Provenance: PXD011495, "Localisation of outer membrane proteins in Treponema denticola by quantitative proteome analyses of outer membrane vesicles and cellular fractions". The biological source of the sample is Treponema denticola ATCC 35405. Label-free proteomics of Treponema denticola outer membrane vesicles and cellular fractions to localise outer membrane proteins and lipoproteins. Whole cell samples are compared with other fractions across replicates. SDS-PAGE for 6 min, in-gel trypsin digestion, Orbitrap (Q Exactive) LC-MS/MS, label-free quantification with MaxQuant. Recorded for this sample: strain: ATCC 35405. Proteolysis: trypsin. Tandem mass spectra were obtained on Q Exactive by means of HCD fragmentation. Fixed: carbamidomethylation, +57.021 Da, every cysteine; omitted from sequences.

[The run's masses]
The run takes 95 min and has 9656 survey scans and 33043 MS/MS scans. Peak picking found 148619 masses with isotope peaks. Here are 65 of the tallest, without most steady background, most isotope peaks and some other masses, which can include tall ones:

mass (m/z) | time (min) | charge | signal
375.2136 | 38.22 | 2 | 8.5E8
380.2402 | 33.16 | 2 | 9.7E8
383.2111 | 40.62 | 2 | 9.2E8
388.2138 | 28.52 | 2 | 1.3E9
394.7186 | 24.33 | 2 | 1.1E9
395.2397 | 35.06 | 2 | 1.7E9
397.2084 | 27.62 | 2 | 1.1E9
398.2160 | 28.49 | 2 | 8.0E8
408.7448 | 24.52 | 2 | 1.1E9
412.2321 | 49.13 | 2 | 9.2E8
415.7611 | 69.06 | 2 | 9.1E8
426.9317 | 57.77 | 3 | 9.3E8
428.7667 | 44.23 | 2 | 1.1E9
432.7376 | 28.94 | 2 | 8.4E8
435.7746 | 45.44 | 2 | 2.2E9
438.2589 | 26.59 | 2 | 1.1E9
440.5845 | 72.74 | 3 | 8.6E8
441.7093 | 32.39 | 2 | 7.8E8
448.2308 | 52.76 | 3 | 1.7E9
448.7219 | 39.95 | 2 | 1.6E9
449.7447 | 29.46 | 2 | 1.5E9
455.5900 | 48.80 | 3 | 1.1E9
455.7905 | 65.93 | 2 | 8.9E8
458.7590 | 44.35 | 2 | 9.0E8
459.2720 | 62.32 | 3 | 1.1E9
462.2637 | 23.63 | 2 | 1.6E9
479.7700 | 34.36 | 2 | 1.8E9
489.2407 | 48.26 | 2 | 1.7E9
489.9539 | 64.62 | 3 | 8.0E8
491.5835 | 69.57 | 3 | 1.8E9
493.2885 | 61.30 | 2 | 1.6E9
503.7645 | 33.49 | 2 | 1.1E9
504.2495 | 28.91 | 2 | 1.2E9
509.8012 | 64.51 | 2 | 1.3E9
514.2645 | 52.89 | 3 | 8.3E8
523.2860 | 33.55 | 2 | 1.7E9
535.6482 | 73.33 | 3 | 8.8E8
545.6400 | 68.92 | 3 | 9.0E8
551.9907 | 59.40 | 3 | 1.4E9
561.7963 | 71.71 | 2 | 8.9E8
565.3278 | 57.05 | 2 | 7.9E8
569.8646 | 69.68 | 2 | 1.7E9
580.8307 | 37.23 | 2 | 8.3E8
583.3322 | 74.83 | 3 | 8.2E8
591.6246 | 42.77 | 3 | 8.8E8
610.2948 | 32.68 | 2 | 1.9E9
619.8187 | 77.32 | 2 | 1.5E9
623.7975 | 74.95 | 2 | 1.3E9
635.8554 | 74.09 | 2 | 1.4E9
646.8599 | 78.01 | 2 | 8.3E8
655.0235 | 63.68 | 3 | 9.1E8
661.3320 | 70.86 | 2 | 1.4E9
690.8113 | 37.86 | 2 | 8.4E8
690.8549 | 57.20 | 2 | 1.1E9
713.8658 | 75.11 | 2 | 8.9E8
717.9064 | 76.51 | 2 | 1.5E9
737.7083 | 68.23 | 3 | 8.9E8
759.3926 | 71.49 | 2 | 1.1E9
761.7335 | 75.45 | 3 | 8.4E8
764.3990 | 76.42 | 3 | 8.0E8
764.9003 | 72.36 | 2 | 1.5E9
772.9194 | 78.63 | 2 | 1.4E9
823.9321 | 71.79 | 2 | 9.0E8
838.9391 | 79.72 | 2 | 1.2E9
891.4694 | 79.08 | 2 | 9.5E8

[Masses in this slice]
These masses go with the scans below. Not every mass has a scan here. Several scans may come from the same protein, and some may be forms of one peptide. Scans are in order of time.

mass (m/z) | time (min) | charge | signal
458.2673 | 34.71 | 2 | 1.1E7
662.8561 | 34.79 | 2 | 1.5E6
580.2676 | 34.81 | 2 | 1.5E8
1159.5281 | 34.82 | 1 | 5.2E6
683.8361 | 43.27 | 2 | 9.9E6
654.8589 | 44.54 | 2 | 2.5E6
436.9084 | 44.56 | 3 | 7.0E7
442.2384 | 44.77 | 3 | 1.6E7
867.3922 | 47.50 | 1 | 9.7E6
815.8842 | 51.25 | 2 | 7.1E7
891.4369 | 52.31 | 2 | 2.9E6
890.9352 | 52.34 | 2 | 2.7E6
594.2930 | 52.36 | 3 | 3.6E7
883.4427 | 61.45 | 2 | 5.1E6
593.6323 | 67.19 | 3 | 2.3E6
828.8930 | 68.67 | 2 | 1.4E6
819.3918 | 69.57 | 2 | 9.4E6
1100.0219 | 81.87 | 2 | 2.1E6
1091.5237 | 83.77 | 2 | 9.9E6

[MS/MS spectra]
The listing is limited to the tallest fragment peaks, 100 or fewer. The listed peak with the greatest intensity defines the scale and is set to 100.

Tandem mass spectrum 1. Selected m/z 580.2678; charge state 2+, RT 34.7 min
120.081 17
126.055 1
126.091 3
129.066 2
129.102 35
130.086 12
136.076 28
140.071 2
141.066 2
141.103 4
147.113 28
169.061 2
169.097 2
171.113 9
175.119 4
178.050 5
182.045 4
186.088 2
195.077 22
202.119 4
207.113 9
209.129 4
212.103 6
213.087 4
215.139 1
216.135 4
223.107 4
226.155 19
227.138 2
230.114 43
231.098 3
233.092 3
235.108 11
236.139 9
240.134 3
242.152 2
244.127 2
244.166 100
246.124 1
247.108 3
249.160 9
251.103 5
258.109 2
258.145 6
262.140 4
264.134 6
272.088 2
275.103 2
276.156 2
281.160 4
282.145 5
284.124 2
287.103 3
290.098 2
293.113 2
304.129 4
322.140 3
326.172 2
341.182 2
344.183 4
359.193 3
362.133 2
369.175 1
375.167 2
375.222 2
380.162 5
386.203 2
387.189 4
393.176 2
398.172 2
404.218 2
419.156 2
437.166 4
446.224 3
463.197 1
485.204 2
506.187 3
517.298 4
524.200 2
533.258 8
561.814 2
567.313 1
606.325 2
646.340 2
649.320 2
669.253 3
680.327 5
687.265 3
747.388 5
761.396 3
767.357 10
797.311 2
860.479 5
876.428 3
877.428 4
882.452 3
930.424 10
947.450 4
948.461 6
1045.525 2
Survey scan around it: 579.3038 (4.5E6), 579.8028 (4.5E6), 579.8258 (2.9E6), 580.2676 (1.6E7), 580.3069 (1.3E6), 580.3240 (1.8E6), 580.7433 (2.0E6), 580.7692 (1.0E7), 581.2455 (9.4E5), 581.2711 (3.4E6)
What each peak is:
mz,ion
147.113,y1
244.166,y2
359.193,y3
446.224,y4
533.258,y5
680.327,y6
767.357,y7
930.424,y8
230.114,b2
393.176,b3
129.102,y1-H2O
130.086,y1-NH3
226.155,y2-H2O
227.138,y2-NH3
341.182,y3-H2O
212.103,b2-H2O
213.087,b2-NH3
375.167,b3-H2O
202.119,a2
207.113,int(SF-CO)
223.107,int(YS-CO)
233.092,int(YS-H2O)
235.108,int(SF)
251.103,int(YS)
272.088,int(SSD-H2O)
290.098,int(SSD)
304.129,int(SFS-H2O)
322.140,int(SFS)
380.162,int(YSF-H2O)
398.172,int(YSF)
437.166,int(FSSD)
485.204,int(YSFS)
120.081,imm. F
136.076,imm. Y
Assignment: TQYSFSSDPK 0.99
From: Formate--tetrahydrofolate ligase (fhs, Q73RR6)

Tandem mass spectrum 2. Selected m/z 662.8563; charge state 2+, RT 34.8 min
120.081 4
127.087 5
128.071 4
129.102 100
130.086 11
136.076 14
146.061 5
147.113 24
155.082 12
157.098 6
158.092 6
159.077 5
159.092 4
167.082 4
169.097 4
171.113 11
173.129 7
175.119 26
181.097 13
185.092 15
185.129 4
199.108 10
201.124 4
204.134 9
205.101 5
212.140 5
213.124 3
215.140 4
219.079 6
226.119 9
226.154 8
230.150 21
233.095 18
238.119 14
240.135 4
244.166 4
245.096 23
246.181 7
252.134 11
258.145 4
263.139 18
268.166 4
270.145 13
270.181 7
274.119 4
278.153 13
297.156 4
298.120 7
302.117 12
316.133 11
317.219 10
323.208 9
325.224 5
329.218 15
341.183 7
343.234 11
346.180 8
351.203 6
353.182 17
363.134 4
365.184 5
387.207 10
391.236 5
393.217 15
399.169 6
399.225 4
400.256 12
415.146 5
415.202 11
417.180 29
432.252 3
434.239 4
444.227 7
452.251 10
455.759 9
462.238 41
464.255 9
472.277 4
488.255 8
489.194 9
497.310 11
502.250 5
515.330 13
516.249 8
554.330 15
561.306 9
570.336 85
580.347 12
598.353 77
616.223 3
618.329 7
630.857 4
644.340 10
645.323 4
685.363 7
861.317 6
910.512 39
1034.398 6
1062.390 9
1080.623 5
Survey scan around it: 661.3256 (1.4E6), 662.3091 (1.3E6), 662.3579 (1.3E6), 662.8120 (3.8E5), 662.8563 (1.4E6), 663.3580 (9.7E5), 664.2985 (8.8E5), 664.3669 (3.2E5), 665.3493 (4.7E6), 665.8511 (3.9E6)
What each peak is:
mz,ion
175.119,y1
570.336,y5
685.363,y6
910.512,y8
455.759,y8++
1080.623,y10
245.096,b2
302.117,b3
415.202,b4
158.092,y1-NH3
181.097,b2-CH4SO
238.119,b3-CH4SO
351.203,b4-CH4SO
274.119,a3
387.207,a4
630.857,prec-CH4SO++
Assignment: M(ox)PGLPKDPQAVR 0.99
From: Formate--tetrahydrofolate ligase (fhs, Q73RR6)

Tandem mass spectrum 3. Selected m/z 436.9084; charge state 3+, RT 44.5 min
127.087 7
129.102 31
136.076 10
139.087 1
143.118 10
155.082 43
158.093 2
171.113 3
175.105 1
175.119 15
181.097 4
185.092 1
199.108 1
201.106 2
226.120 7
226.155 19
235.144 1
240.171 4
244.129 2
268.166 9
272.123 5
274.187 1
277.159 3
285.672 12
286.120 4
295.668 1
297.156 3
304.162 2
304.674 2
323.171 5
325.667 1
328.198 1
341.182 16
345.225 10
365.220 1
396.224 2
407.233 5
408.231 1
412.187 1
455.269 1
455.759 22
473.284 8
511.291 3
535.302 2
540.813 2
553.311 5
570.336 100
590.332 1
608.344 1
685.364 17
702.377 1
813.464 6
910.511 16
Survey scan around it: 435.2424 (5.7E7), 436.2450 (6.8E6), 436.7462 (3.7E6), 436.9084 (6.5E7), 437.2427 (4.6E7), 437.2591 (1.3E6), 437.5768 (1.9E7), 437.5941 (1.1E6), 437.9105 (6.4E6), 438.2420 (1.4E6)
Against scan 2, this peptide measures about 15.99 Da lighter. Recurring here: that scan's y1, y5, y6, y8 and y8++. Shifted by that mass: scan 2's b3 to 286.120.
What each peak is:
mz,ion
175.119,y1
274.187,y2
345.225,y3
473.284,y4
570.336,y5
285.672,y5++
685.364,y6
813.464,y7
407.233,y7++
910.511,y8
455.759,y8++
540.813,y10++
286.120,b3
158.093,y1-NH3
328.198,y3-NH3
553.311,y5-NH3
277.159,y5-NH3++
201.106,a2
127.087,int(PG-CO)
143.118,int(GL-CO)
155.082,int(PG)
171.113,int(GL)
226.120,int(PQ)
226.155,int(PK)
244.129,int(KD)
268.166,int(PGL)
297.156,int(PQA)
341.182,int(PKD)
365.220,int(PGLP)
396.224,int(PQAV)
608.344,int(PGLPKD)
Assignment: MPGLPKDPQAVR 0.99
From: Formate--tetrahydrofolate ligase (fhs, Q73RR6)

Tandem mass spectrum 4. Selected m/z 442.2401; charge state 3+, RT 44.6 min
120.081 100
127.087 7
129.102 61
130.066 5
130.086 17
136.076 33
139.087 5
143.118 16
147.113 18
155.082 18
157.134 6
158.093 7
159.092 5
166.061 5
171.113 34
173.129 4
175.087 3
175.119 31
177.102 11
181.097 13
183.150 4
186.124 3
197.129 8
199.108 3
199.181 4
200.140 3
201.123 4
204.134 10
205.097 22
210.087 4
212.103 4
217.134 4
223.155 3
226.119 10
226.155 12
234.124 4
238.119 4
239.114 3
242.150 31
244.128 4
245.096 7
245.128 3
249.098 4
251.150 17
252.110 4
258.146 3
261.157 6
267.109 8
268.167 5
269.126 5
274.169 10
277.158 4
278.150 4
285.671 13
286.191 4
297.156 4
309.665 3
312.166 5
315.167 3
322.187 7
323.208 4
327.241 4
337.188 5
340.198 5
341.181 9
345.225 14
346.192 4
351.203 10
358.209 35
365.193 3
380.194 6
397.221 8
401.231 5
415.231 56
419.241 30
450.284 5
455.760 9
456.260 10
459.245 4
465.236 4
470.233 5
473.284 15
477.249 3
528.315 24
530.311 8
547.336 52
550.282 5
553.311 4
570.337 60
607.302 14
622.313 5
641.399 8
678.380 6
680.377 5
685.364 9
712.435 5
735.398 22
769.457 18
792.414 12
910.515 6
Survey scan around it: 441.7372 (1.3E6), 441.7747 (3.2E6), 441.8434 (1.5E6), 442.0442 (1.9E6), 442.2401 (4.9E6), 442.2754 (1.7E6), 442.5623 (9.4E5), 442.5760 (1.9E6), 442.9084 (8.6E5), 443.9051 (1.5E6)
The same neutral mass as scan 2, at another charge, but 10 min later. The peaks in common include that scan's b2, y1, y5, y6, y8 and y8++.
What each peak is:
mz,ion
175.119,y1
345.225,y3
473.284,y4
570.337,y5
285.671,y5++
685.364,y6
910.515,y8
455.760,y8++
245.096,b2
158.093,y1-NH3
456.260,y4-NH3
553.311,y5-NH3
277.158,y5-NH3++
181.097,b2-CH4SO
238.119,b3-CH4SO
351.203,b4-CH4SO
312.166,b6-NH3++
Assignment: M(ox)PGLPKDPQAVR 0.98
From: Formate--tetrahydrofolate ligase (fhs, Q73RR6)
Likely interfering peptide: IGALIGPGGK [z=2] - y1 147.113, b2 171.113, y2 204.134, b3 242.150, y3 261.157, y4 358.209, y5 415.231, y6 528.315, y7 641.399, y8 712.435, y9 769.457

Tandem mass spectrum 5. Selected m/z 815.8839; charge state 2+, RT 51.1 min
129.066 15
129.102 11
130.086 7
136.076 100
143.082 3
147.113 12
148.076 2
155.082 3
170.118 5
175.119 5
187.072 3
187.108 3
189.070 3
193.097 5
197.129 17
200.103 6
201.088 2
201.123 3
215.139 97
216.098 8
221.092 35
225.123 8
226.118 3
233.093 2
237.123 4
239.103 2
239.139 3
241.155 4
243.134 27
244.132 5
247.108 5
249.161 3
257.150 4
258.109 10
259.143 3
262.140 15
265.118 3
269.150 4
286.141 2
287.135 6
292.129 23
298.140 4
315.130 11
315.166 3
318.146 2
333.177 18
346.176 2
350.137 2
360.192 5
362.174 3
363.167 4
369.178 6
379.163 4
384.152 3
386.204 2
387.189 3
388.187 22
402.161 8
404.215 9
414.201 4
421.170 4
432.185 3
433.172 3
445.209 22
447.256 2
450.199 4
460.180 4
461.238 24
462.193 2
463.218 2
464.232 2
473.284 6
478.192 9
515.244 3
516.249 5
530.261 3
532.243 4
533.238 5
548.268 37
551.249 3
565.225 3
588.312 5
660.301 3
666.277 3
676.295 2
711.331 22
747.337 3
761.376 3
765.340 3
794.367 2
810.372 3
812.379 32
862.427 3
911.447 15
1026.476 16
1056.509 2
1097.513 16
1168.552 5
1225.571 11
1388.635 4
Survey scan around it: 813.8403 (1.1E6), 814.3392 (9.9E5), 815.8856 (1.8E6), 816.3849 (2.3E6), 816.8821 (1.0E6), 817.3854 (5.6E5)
What each peak is:
mz,ion
147.113,y1
262.140,y2
333.177,y3
404.215,y4
461.238,y5
548.268,y6
711.331,y7
812.379,y8
911.447,y9
1026.476,y10
1097.513,y11
1168.552,y12
1225.571,y13
1388.635,y14
243.134,b2
463.218,b4
129.102,y1-H2O
130.086,y1-NH3
244.132,y2-H2O
315.166,y3-H2O
386.204,y4-H2O
387.189,y4-NH3
530.261,y6-H2O
794.367,y8-H2O
225.123,b2-H2O
388.187,b3-H2O
445.209,b4-H2O
516.249,b5-H2O
215.139,a2
129.066,int(GA)
143.082,int(AA)
187.072,int(AD)
193.097,int(YG-CO)
200.103,int(GAA)
201.123,int(VT)
216.098,int(SGA)
221.092,int(YG)
237.123,int(TY-CO)
247.108,int(TY-H2O)
258.109,int(AAD)
265.118,int(TY)
286.141,int(ADV)
287.135,int(SGAA)
292.129,int(YGA)
315.130,int(GAAD)
363.167,int(YGAA)
379.163,int(YSGA)
136.076,imm. Y
Assignment: EIYGAADVTYSGAADK 0.99
From: Formate--tetrahydrofolate ligase (fhs, Q73RR6)

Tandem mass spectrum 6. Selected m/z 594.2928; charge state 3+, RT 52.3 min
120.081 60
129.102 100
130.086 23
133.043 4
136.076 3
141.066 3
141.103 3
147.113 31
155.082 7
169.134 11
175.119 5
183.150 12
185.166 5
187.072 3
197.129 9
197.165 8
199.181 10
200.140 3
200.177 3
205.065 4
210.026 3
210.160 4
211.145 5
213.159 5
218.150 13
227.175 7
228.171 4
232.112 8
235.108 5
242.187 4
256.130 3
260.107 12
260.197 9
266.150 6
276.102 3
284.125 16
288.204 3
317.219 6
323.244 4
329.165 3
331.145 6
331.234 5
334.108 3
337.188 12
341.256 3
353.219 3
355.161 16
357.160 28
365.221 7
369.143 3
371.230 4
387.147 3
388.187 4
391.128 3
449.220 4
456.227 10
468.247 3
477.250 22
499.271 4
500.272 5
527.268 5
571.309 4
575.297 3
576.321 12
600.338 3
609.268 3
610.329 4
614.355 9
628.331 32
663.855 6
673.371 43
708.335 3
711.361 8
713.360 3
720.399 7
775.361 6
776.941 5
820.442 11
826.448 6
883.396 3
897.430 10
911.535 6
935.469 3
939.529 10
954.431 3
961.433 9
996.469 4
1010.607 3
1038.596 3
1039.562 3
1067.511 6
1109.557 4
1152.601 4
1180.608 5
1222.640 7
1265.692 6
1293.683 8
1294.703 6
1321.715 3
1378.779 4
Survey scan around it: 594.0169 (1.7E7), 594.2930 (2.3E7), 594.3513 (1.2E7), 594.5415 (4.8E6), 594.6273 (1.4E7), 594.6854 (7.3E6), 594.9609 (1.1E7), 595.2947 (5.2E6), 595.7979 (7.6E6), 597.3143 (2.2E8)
What each peak is:
mz,ion
147.113,y1
218.150,y2
317.219,y3
477.250,y4
576.321,y5
673.371,y6
337.188,y6++
820.442,y7
935.469,y8
242.187,b2
371.230,b3
500.272,b4
571.309,b5
628.331,b6
775.361,b7
388.187,b7++
961.433,b9
129.102,y1-H2O
130.086,y1-NH3
200.140,y2-H2O
353.219,b3-H2O
897.430,b9-CH4SO
600.338,a6
276.102,int(AGM(ox))
331.145,int(CVA)
334.108,int(M(ox)AD)
357.160,int(PVC)
391.128,int(GM(ox)AD)
456.227,int(PVCV)
527.268,int(PVCVA)
120.081,imm. F
133.043,imm. C(cam)
Assignment: KIEEAGM(ox)ADFPVCVAK 0.99
From: Formate--tetrahydrofolate ligase (fhs, Q73RR6)
Likely interfering peptide: KVIIIGDRDGVPGEAIK [z=3] - b2 228.171, y2 260.197, y3 331.234, b3 341.256, y6 614.355, b9 1010.607

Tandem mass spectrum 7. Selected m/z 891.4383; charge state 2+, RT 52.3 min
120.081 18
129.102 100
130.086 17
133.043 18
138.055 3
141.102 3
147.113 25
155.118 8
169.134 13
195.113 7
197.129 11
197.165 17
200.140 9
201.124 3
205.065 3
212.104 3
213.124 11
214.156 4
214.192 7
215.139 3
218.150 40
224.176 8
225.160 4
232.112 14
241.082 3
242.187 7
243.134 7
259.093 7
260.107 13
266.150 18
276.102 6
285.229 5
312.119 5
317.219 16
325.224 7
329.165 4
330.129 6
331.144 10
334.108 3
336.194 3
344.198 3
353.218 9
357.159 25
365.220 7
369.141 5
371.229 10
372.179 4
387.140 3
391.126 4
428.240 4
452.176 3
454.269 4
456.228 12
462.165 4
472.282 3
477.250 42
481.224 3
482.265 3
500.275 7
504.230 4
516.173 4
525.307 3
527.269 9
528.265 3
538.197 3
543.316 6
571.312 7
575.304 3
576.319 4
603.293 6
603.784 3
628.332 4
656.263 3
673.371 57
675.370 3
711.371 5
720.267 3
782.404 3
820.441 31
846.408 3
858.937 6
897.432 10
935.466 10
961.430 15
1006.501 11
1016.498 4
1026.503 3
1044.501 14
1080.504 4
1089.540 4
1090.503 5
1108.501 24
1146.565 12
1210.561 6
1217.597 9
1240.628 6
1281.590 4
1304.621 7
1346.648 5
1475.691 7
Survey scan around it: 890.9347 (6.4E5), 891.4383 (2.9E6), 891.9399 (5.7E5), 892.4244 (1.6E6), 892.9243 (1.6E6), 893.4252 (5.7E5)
What each peak is:
mz,ion
147.113,y1
218.150,y2
317.219,y3
477.250,y4
576.319,y5
673.371,y6
820.441,y7
935.466,y8
1006.501,y9
1210.561,y11
1281.590,y12
242.187,b2
371.229,b3
500.275,b4
571.312,b5
628.332,b6
846.408,b8
961.430,b9
481.224,b9++
1108.501,b10
1304.621,b12
129.102,y1-H2O
130.086,y1-NH3
200.140,y2-H2O
201.124,y2-NH3
1089.540,y10-CH4SO
1146.565,y11-CH4SO
1217.597,y12-CH4SO
1346.648,y13-CH4SO
1475.691,y14-CH4SO
224.176,b2-H2O
225.160,b2-NH3
353.218,b3-H2O
482.265,b4-H2O
711.371,b7-CH4SO
782.404,b8-CH4SO
897.432,b9-CH4SO
1044.501,b10-CH4SO
1240.628,b12-CH4SO
214.192,a2
543.316,a5
1080.504,a10
858.937,prec-CH4SO++
169.134,int(PV-CO)
197.129,int(PV)
205.065,int(GM(ox))
215.139,int(IE-CO)
232.112,int(VC-CO)
241.082,int(EE-H2O)
243.134,int(IE)
259.093,int(EE)
260.107,int(VC)
276.102,int(AGM(ox))
312.119,int(EEA-H2O)
330.129,int(EEA)
331.144,int(CVA)
334.108,int(M(ox)AD)
344.198,int(FPV)
357.159,int(PVC)
372.179,int(IEE)
391.126,int(GM(ox)AD)
456.228,int(PVCV)
504.230,int(FPVC)
527.269,int(PVCVA)
120.081,imm. F
133.043,imm. C(cam)
Assignment: KIEEAGM(ox)ADFPVCVAK via the M+1 peak 0.99
From: Formate--tetrahydrofolate ligase (fhs, Q73RR6)

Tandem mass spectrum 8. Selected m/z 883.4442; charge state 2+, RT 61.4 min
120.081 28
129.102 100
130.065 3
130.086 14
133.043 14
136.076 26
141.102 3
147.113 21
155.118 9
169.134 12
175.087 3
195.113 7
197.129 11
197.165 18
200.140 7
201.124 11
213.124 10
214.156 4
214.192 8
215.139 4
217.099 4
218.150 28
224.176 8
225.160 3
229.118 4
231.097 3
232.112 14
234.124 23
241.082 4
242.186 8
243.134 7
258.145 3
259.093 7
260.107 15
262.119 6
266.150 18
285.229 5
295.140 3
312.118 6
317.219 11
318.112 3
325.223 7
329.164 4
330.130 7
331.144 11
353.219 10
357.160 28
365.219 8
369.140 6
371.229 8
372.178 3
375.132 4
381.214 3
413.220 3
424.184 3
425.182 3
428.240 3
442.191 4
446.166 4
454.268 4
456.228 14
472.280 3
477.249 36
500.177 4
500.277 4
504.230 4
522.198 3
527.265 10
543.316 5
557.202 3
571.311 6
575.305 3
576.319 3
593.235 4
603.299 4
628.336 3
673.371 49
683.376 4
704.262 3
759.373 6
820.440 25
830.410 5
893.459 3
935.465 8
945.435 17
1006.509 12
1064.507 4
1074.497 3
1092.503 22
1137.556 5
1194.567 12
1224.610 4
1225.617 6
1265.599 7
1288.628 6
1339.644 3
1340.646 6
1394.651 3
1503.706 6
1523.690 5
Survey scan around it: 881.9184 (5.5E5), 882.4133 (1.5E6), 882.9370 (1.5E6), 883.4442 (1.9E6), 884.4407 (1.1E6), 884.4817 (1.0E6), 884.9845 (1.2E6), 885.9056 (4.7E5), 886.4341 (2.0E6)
What each peak is:
mz,ion
147.113,y1
218.150,y2
317.219,y3
477.249,y4
576.319,y5
673.371,y6
820.440,y7
935.465,y8
1006.509,y9
1137.556,y10
1194.567,y11
1265.599,y12
1394.651,y13
1523.690,y14
242.186,b2
371.229,b3
500.277,b4
571.311,b5
628.336,b6
759.373,b7
830.410,b8
945.435,b9
1092.503,b10
1288.628,b12
129.102,y1-H2O
130.086,y1-NH3
200.140,y2-H2O
201.124,y2-NH3
224.176,b2-H2O
225.160,b2-NH3
353.219,b3-H2O
1074.497,b10-H2O
214.192,a2
472.280,a4
543.316,a5
1064.507,a10
169.134,int(PV-CO)
197.129,int(PV)
215.139,int(IE-CO)
231.097,int(EE-CO)
232.112,int(VC-CO)
241.082,int(EE-H2O)
243.134,int(IE)
259.093,int(EE)
260.107,int(VC)
312.118,int(EEA-H2O)
318.112,int(MAD)
330.130,int(EEA)
331.144,int(CVA)
357.160,int(PVC)
372.178,int(IEE)
375.132,int(GMAD)
456.228,int(PVCV)
504.230,int(FPVC)
527.265,int(PVCVA)
120.081,imm. F
133.043,imm. C(cam)
Assignment: KIEEAGMADFPVCVAK via the M+1 peak 0.90
From: Formate--tetrahydrofolate ligase (fhs, Q73RR6)

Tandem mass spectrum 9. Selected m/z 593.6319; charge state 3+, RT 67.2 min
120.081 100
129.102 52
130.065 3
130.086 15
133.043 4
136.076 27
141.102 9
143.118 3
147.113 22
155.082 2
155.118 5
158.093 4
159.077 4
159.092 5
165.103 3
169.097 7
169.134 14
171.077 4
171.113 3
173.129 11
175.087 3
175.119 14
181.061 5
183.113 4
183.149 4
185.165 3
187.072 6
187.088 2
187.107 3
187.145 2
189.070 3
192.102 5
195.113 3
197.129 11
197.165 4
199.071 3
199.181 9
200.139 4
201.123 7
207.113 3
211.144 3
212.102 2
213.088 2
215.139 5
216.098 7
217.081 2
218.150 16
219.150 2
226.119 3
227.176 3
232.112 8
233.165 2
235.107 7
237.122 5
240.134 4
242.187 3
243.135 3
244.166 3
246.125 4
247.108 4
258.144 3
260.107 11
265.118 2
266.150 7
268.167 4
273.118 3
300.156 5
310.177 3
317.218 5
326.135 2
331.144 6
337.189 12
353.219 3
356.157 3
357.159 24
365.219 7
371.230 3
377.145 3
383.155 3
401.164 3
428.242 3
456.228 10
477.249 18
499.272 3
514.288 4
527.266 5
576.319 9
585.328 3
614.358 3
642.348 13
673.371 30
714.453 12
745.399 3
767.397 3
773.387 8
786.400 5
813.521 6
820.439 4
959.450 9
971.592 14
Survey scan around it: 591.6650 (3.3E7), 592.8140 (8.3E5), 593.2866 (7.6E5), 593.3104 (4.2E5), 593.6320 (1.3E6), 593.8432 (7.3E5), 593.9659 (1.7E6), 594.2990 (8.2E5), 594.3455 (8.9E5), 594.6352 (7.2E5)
Compared with scan 6, the neutral mass is about 1.98 Da lighter. Recurring here: scan 6's y1, y2, y3, y4, y5, y6, y6++ and y7. Shifted by that mass: that scan's b7 to 773.387, b9 to 959.450.
What each peak is:
mz,ion
147.113,y1
218.150,y2
317.218,y3
477.249,y4
576.319,y5
673.371,y6
337.189,y6++
820.439,y7
242.187,b2
371.230,b3
514.288,b4
585.328,b5
642.348,b6
773.387,b7
959.450,b9
129.102,y1-H2O
130.086,y1-NH3
200.139,y2-H2O
201.123,y2-NH3
353.219,b3-H2O
260.107,int(AGM)
331.144,int(CVA)
357.159,int(PVC)
456.228,int(PVCV)
527.266,int(PVCVA)
120.081,imm. F
133.043,imm. C(cam)
Assignment: KIEE(me)AGMADFPVCVAK 0.85
From: Formate--tetrahydrofolate ligase (fhs, Q73RR6)

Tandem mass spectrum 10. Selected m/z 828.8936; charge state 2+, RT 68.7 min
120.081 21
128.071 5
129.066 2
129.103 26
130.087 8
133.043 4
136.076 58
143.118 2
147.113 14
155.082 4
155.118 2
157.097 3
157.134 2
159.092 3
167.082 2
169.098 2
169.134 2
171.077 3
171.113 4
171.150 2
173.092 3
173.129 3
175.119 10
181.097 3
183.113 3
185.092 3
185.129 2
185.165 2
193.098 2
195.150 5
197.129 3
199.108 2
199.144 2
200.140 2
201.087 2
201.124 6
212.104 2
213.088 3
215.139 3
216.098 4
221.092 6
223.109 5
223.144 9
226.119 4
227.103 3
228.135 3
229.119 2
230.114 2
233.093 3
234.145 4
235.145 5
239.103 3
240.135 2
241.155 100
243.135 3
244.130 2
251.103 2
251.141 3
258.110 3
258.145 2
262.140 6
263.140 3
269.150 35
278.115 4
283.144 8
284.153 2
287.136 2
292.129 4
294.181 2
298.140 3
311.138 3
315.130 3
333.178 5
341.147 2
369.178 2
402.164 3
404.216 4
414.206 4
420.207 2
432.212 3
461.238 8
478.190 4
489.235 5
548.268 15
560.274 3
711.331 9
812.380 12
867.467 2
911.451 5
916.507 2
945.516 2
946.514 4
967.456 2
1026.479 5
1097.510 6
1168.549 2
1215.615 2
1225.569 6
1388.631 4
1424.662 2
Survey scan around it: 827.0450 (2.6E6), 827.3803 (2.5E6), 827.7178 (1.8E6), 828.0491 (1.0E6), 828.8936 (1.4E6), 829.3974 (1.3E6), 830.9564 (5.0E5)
Against scan 5, the neutral mass is about 26.02 Da heavier. Recurring here: scan 5's y7, y8, y9, y10, y11, y12, y13 and y14. Moved by the same mass: that scan's b2 to 269.150, b4 to 489.235.
What each peak is:
mz,ion
147.113,y1
262.140,y2
333.178,y3
404.216,y4
461.238,y5
548.268,y6
711.331,y7
812.380,y8
911.451,y9
1026.479,y10
1097.510,y11
1168.549,y12
1225.569,y13
1388.631,y14
269.150,b2
432.212,b3
489.235,b4
560.274,b5
129.103,y1-H2O
130.087,y1-NH3
244.130,y2-H2O
251.141,b2-H2O
414.206,b3-H2O
128.071,a1
241.155,a2
129.066,int(GA)
173.129,int(VT-CO)
183.113,int(VT-H2O)
193.098,int(YG-CO)
201.124,int(VT)
216.098,int(SGA)
221.092,int(YG)
223.109,int(YS-CO)
233.093,int(YS-H2O)
251.103,int(YS)
258.110,int(AAD)
287.136,int(SGAA)
292.129,int(YGA)
315.130,int(GAAD)
136.076,imm. Y
Assignment: (+26)-EIYGAADVTYSGAADK 0.85
From: Formate--tetrahydrofolate ligase (fhs, Q73RR6)

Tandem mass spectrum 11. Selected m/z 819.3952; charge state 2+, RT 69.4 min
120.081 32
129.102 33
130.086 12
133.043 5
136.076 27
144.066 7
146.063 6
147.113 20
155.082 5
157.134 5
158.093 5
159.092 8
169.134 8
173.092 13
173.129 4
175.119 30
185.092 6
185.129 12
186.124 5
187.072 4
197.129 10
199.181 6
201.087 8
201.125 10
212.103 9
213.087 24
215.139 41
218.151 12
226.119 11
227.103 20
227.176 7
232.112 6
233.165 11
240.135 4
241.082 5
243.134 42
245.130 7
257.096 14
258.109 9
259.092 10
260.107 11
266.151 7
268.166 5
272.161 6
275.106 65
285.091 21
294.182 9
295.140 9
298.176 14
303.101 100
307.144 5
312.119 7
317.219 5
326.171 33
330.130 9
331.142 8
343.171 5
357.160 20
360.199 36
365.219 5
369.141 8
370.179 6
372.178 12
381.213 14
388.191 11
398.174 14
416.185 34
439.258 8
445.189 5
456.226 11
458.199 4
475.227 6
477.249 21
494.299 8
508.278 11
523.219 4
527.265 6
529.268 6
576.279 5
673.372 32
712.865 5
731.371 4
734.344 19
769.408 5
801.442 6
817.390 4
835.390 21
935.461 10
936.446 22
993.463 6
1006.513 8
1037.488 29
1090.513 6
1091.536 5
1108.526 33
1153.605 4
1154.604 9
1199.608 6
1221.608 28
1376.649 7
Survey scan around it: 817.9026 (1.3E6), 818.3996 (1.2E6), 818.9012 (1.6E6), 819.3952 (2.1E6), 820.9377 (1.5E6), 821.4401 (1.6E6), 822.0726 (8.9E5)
What each peak is:
mz,ion
147.113,y1
218.151,y2
317.219,y3
477.249,y4
673.372,y6
935.461,y8
1006.513,y9
243.134,b2
372.178,b3
129.102,y1-H2O
130.086,y1-NH3
201.125,y2-NH3
215.139,a2
120.081,imm. F
133.043,imm. C(cam)
Assignment: IEEAGMADFPVCVAK via the M+1 peak 0.99
From: Formate--tetrahydrofolate ligase (fhs, Q73RR6)

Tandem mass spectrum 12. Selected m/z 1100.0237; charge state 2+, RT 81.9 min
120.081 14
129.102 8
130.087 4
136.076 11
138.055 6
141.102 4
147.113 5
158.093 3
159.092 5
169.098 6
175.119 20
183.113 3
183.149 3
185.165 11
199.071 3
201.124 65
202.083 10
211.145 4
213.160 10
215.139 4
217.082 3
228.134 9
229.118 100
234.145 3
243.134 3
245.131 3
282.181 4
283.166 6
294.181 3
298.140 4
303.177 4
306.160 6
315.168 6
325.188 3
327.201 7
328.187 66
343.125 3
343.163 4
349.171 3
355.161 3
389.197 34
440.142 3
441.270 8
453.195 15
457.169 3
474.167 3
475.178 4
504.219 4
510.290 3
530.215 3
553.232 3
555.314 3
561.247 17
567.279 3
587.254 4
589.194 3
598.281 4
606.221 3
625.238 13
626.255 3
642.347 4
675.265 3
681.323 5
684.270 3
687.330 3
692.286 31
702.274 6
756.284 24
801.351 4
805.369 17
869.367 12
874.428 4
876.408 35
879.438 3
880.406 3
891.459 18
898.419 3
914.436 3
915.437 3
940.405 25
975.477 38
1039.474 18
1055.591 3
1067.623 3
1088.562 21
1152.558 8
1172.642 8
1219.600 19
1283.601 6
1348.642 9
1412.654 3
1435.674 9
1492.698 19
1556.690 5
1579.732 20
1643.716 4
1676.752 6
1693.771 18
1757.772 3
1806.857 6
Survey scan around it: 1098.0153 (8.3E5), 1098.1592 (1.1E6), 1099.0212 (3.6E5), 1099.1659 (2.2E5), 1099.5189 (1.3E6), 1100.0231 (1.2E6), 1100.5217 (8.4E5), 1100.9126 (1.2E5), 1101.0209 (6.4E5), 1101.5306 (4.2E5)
What each peak is:
mz,ion
175.119,y1
306.160,y2
453.195,y3
625.238,y5
756.284,y6
869.367,y7
940.405,y8
1039.474,y9
1152.558,y10
1283.601,y11
1412.654,y12
1556.690,y14
1643.716,y15
1757.772,y16
229.118,b2
328.187,b3
441.270,b4
555.314,b5
642.347,b6
915.437,b9
158.093,y1-NH3
389.197,y3-CH4SO
561.247,y5-CH4SO
692.286,y6-CH4SO
805.369,y7-CH4SO
876.408,y8-CH4SO
975.477,y9-CH4SO
1088.562,y10-CH4SO
1219.600,y11-CH4SO
1348.642,y12-CH4SO
1435.674,y13-CH4SO
1492.698,y14-CH4SO
1579.732,y15-CH4SO
1693.771,y16-CH4SO
1806.857,y17-CH4SO
898.419,b9-NH3
201.124,a2
185.165,int(IV-CO)
199.071,int(SE-H2O)
202.083,int(NS)
213.160,int(IV)
217.082,int(SE)
228.134,int(LN)
245.131,int(MI)
315.168,int(LNS)
327.201,int(VLN)
Assignment: DIVLNSGSEMIVAIMGDM(ox)MR via the M+1 peak 0.95 / DIVLNSGSEMIVAIMGDMM(ox)R via the M+1 peak 0.05
From: Formate--tetrahydrofolate ligase (fhs, Q73RR6)

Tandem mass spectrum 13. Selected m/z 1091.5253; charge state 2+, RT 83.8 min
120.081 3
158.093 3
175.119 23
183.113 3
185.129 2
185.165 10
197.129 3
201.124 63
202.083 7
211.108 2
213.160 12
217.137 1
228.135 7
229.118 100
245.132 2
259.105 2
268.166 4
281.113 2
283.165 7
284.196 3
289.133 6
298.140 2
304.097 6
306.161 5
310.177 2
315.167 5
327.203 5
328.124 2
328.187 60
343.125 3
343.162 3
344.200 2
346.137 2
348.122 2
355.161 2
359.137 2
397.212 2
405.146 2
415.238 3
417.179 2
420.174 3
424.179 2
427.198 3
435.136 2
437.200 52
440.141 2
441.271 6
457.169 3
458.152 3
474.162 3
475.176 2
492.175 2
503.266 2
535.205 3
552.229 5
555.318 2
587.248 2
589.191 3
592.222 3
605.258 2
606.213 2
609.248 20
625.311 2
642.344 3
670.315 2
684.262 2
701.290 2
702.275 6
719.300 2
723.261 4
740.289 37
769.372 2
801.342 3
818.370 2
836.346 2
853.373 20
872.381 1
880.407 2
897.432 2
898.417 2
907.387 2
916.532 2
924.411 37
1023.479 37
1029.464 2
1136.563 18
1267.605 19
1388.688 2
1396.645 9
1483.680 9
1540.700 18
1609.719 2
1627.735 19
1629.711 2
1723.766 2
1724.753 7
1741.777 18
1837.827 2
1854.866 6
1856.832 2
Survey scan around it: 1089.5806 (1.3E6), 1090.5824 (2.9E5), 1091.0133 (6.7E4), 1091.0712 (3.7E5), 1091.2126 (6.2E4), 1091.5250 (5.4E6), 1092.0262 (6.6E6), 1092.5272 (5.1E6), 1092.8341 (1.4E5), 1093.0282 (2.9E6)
What each peak is:
mz,ion
175.119,y1
306.161,y2
437.200,y3
552.229,y4
609.248,y5
740.289,y6
853.373,y7
924.411,y8
1023.479,y9
1136.563,y10
1267.605,y11
1396.645,y12
1483.680,y13
1540.700,y14
1627.735,y15
1741.777,y16
1854.866,y17
229.118,b2
328.187,b3
441.271,b4
555.318,b5
642.344,b6
158.093,y1-NH3
289.133,y2-NH3
420.174,y3-NH3
535.205,y4-NH3
592.222,y5-NH3
723.261,y6-NH3
836.346,y7-NH3
907.387,y8-NH3
1609.719,y15-H2O
1723.766,y16-H2O
1724.753,y16-NH3
1837.827,y17-NH3
211.108,b2-H2O
310.177,b3-H2O
769.372,b8-NH3
897.432,b9-H2O
898.417,b9-NH3
1029.464,b10-NH3
201.124,a2
185.129,int(AI)
185.165,int(IV-CO)
202.083,int(NS)
213.160,int(IV)
217.137,int(MI-CO)
228.135,int(LN)
245.132,int(MI)
259.105,int(NSG)
284.196,int(IVA)
304.097,int(MGD)
315.167,int(LNS)
327.203,int(VLN)
344.200,int(MIV)
346.137,int(NSGS)
348.122,int(SEM)
405.146,int(GSEM)
415.238,int(MIVA)
417.179,int(IMGD)
435.136,int(MGDM)
Assignment: DIVLNSGSEMIVAIMGDMMR 0.99
From: Formate--tetrahydrofolate ligase (fhs, Q73RR6)

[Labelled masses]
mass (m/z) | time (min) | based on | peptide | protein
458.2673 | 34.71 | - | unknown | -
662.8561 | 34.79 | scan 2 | M(ox)PGLPKDPQAVR | fhs
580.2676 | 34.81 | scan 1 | TQYSFSSDPK | fhs
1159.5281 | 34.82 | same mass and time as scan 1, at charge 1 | TQYSFSSDPK | fhs
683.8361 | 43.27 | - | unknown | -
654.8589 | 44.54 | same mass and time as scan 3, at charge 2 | MPGLPKDPQAVR | fhs
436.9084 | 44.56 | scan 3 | MPGLPKDPQAVR | fhs
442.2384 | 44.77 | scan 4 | M(ox)PGLPKDPQAVR | fhs
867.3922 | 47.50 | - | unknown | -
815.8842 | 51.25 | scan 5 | EIYGAADVTYSGAADK | fhs
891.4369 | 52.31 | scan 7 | KIEEAGM(ox)ADFPVCVAK via the M+1 peak | fhs
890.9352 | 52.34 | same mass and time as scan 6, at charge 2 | KIEEAGM(ox)ADFPVCVAK | fhs
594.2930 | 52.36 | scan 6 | KIEEAGM(ox)ADFPVCVAK | fhs
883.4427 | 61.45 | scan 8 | KIEEAGMADFPVCVAK via the M+1 peak | fhs
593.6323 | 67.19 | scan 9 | KIEE(me)AGMADFPVCVAK | fhs
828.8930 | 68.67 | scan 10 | (+26)-EIYGAADVTYSGAADK | fhs
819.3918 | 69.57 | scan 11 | IEEAGMADFPVCVAK via the M+1 peak | fhs
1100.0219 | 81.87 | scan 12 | DIVLNSGSEMIVAIMGDM(ox)MR via the M+1 peak (site uncertain) | fhs
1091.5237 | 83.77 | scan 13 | DIVLNSGSEMIVAIMGDMMR | fhs

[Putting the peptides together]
- Scans 1, 2, 3, 4, 5, 6, 7, 8, 9, 10, 11, 12 and 13: 6 peptides of Formate--tetrahydrofolate ligase (fhs, Q73RR6). These scans cover residues 453-468, 472-497 and 511-542 of its 554 residues.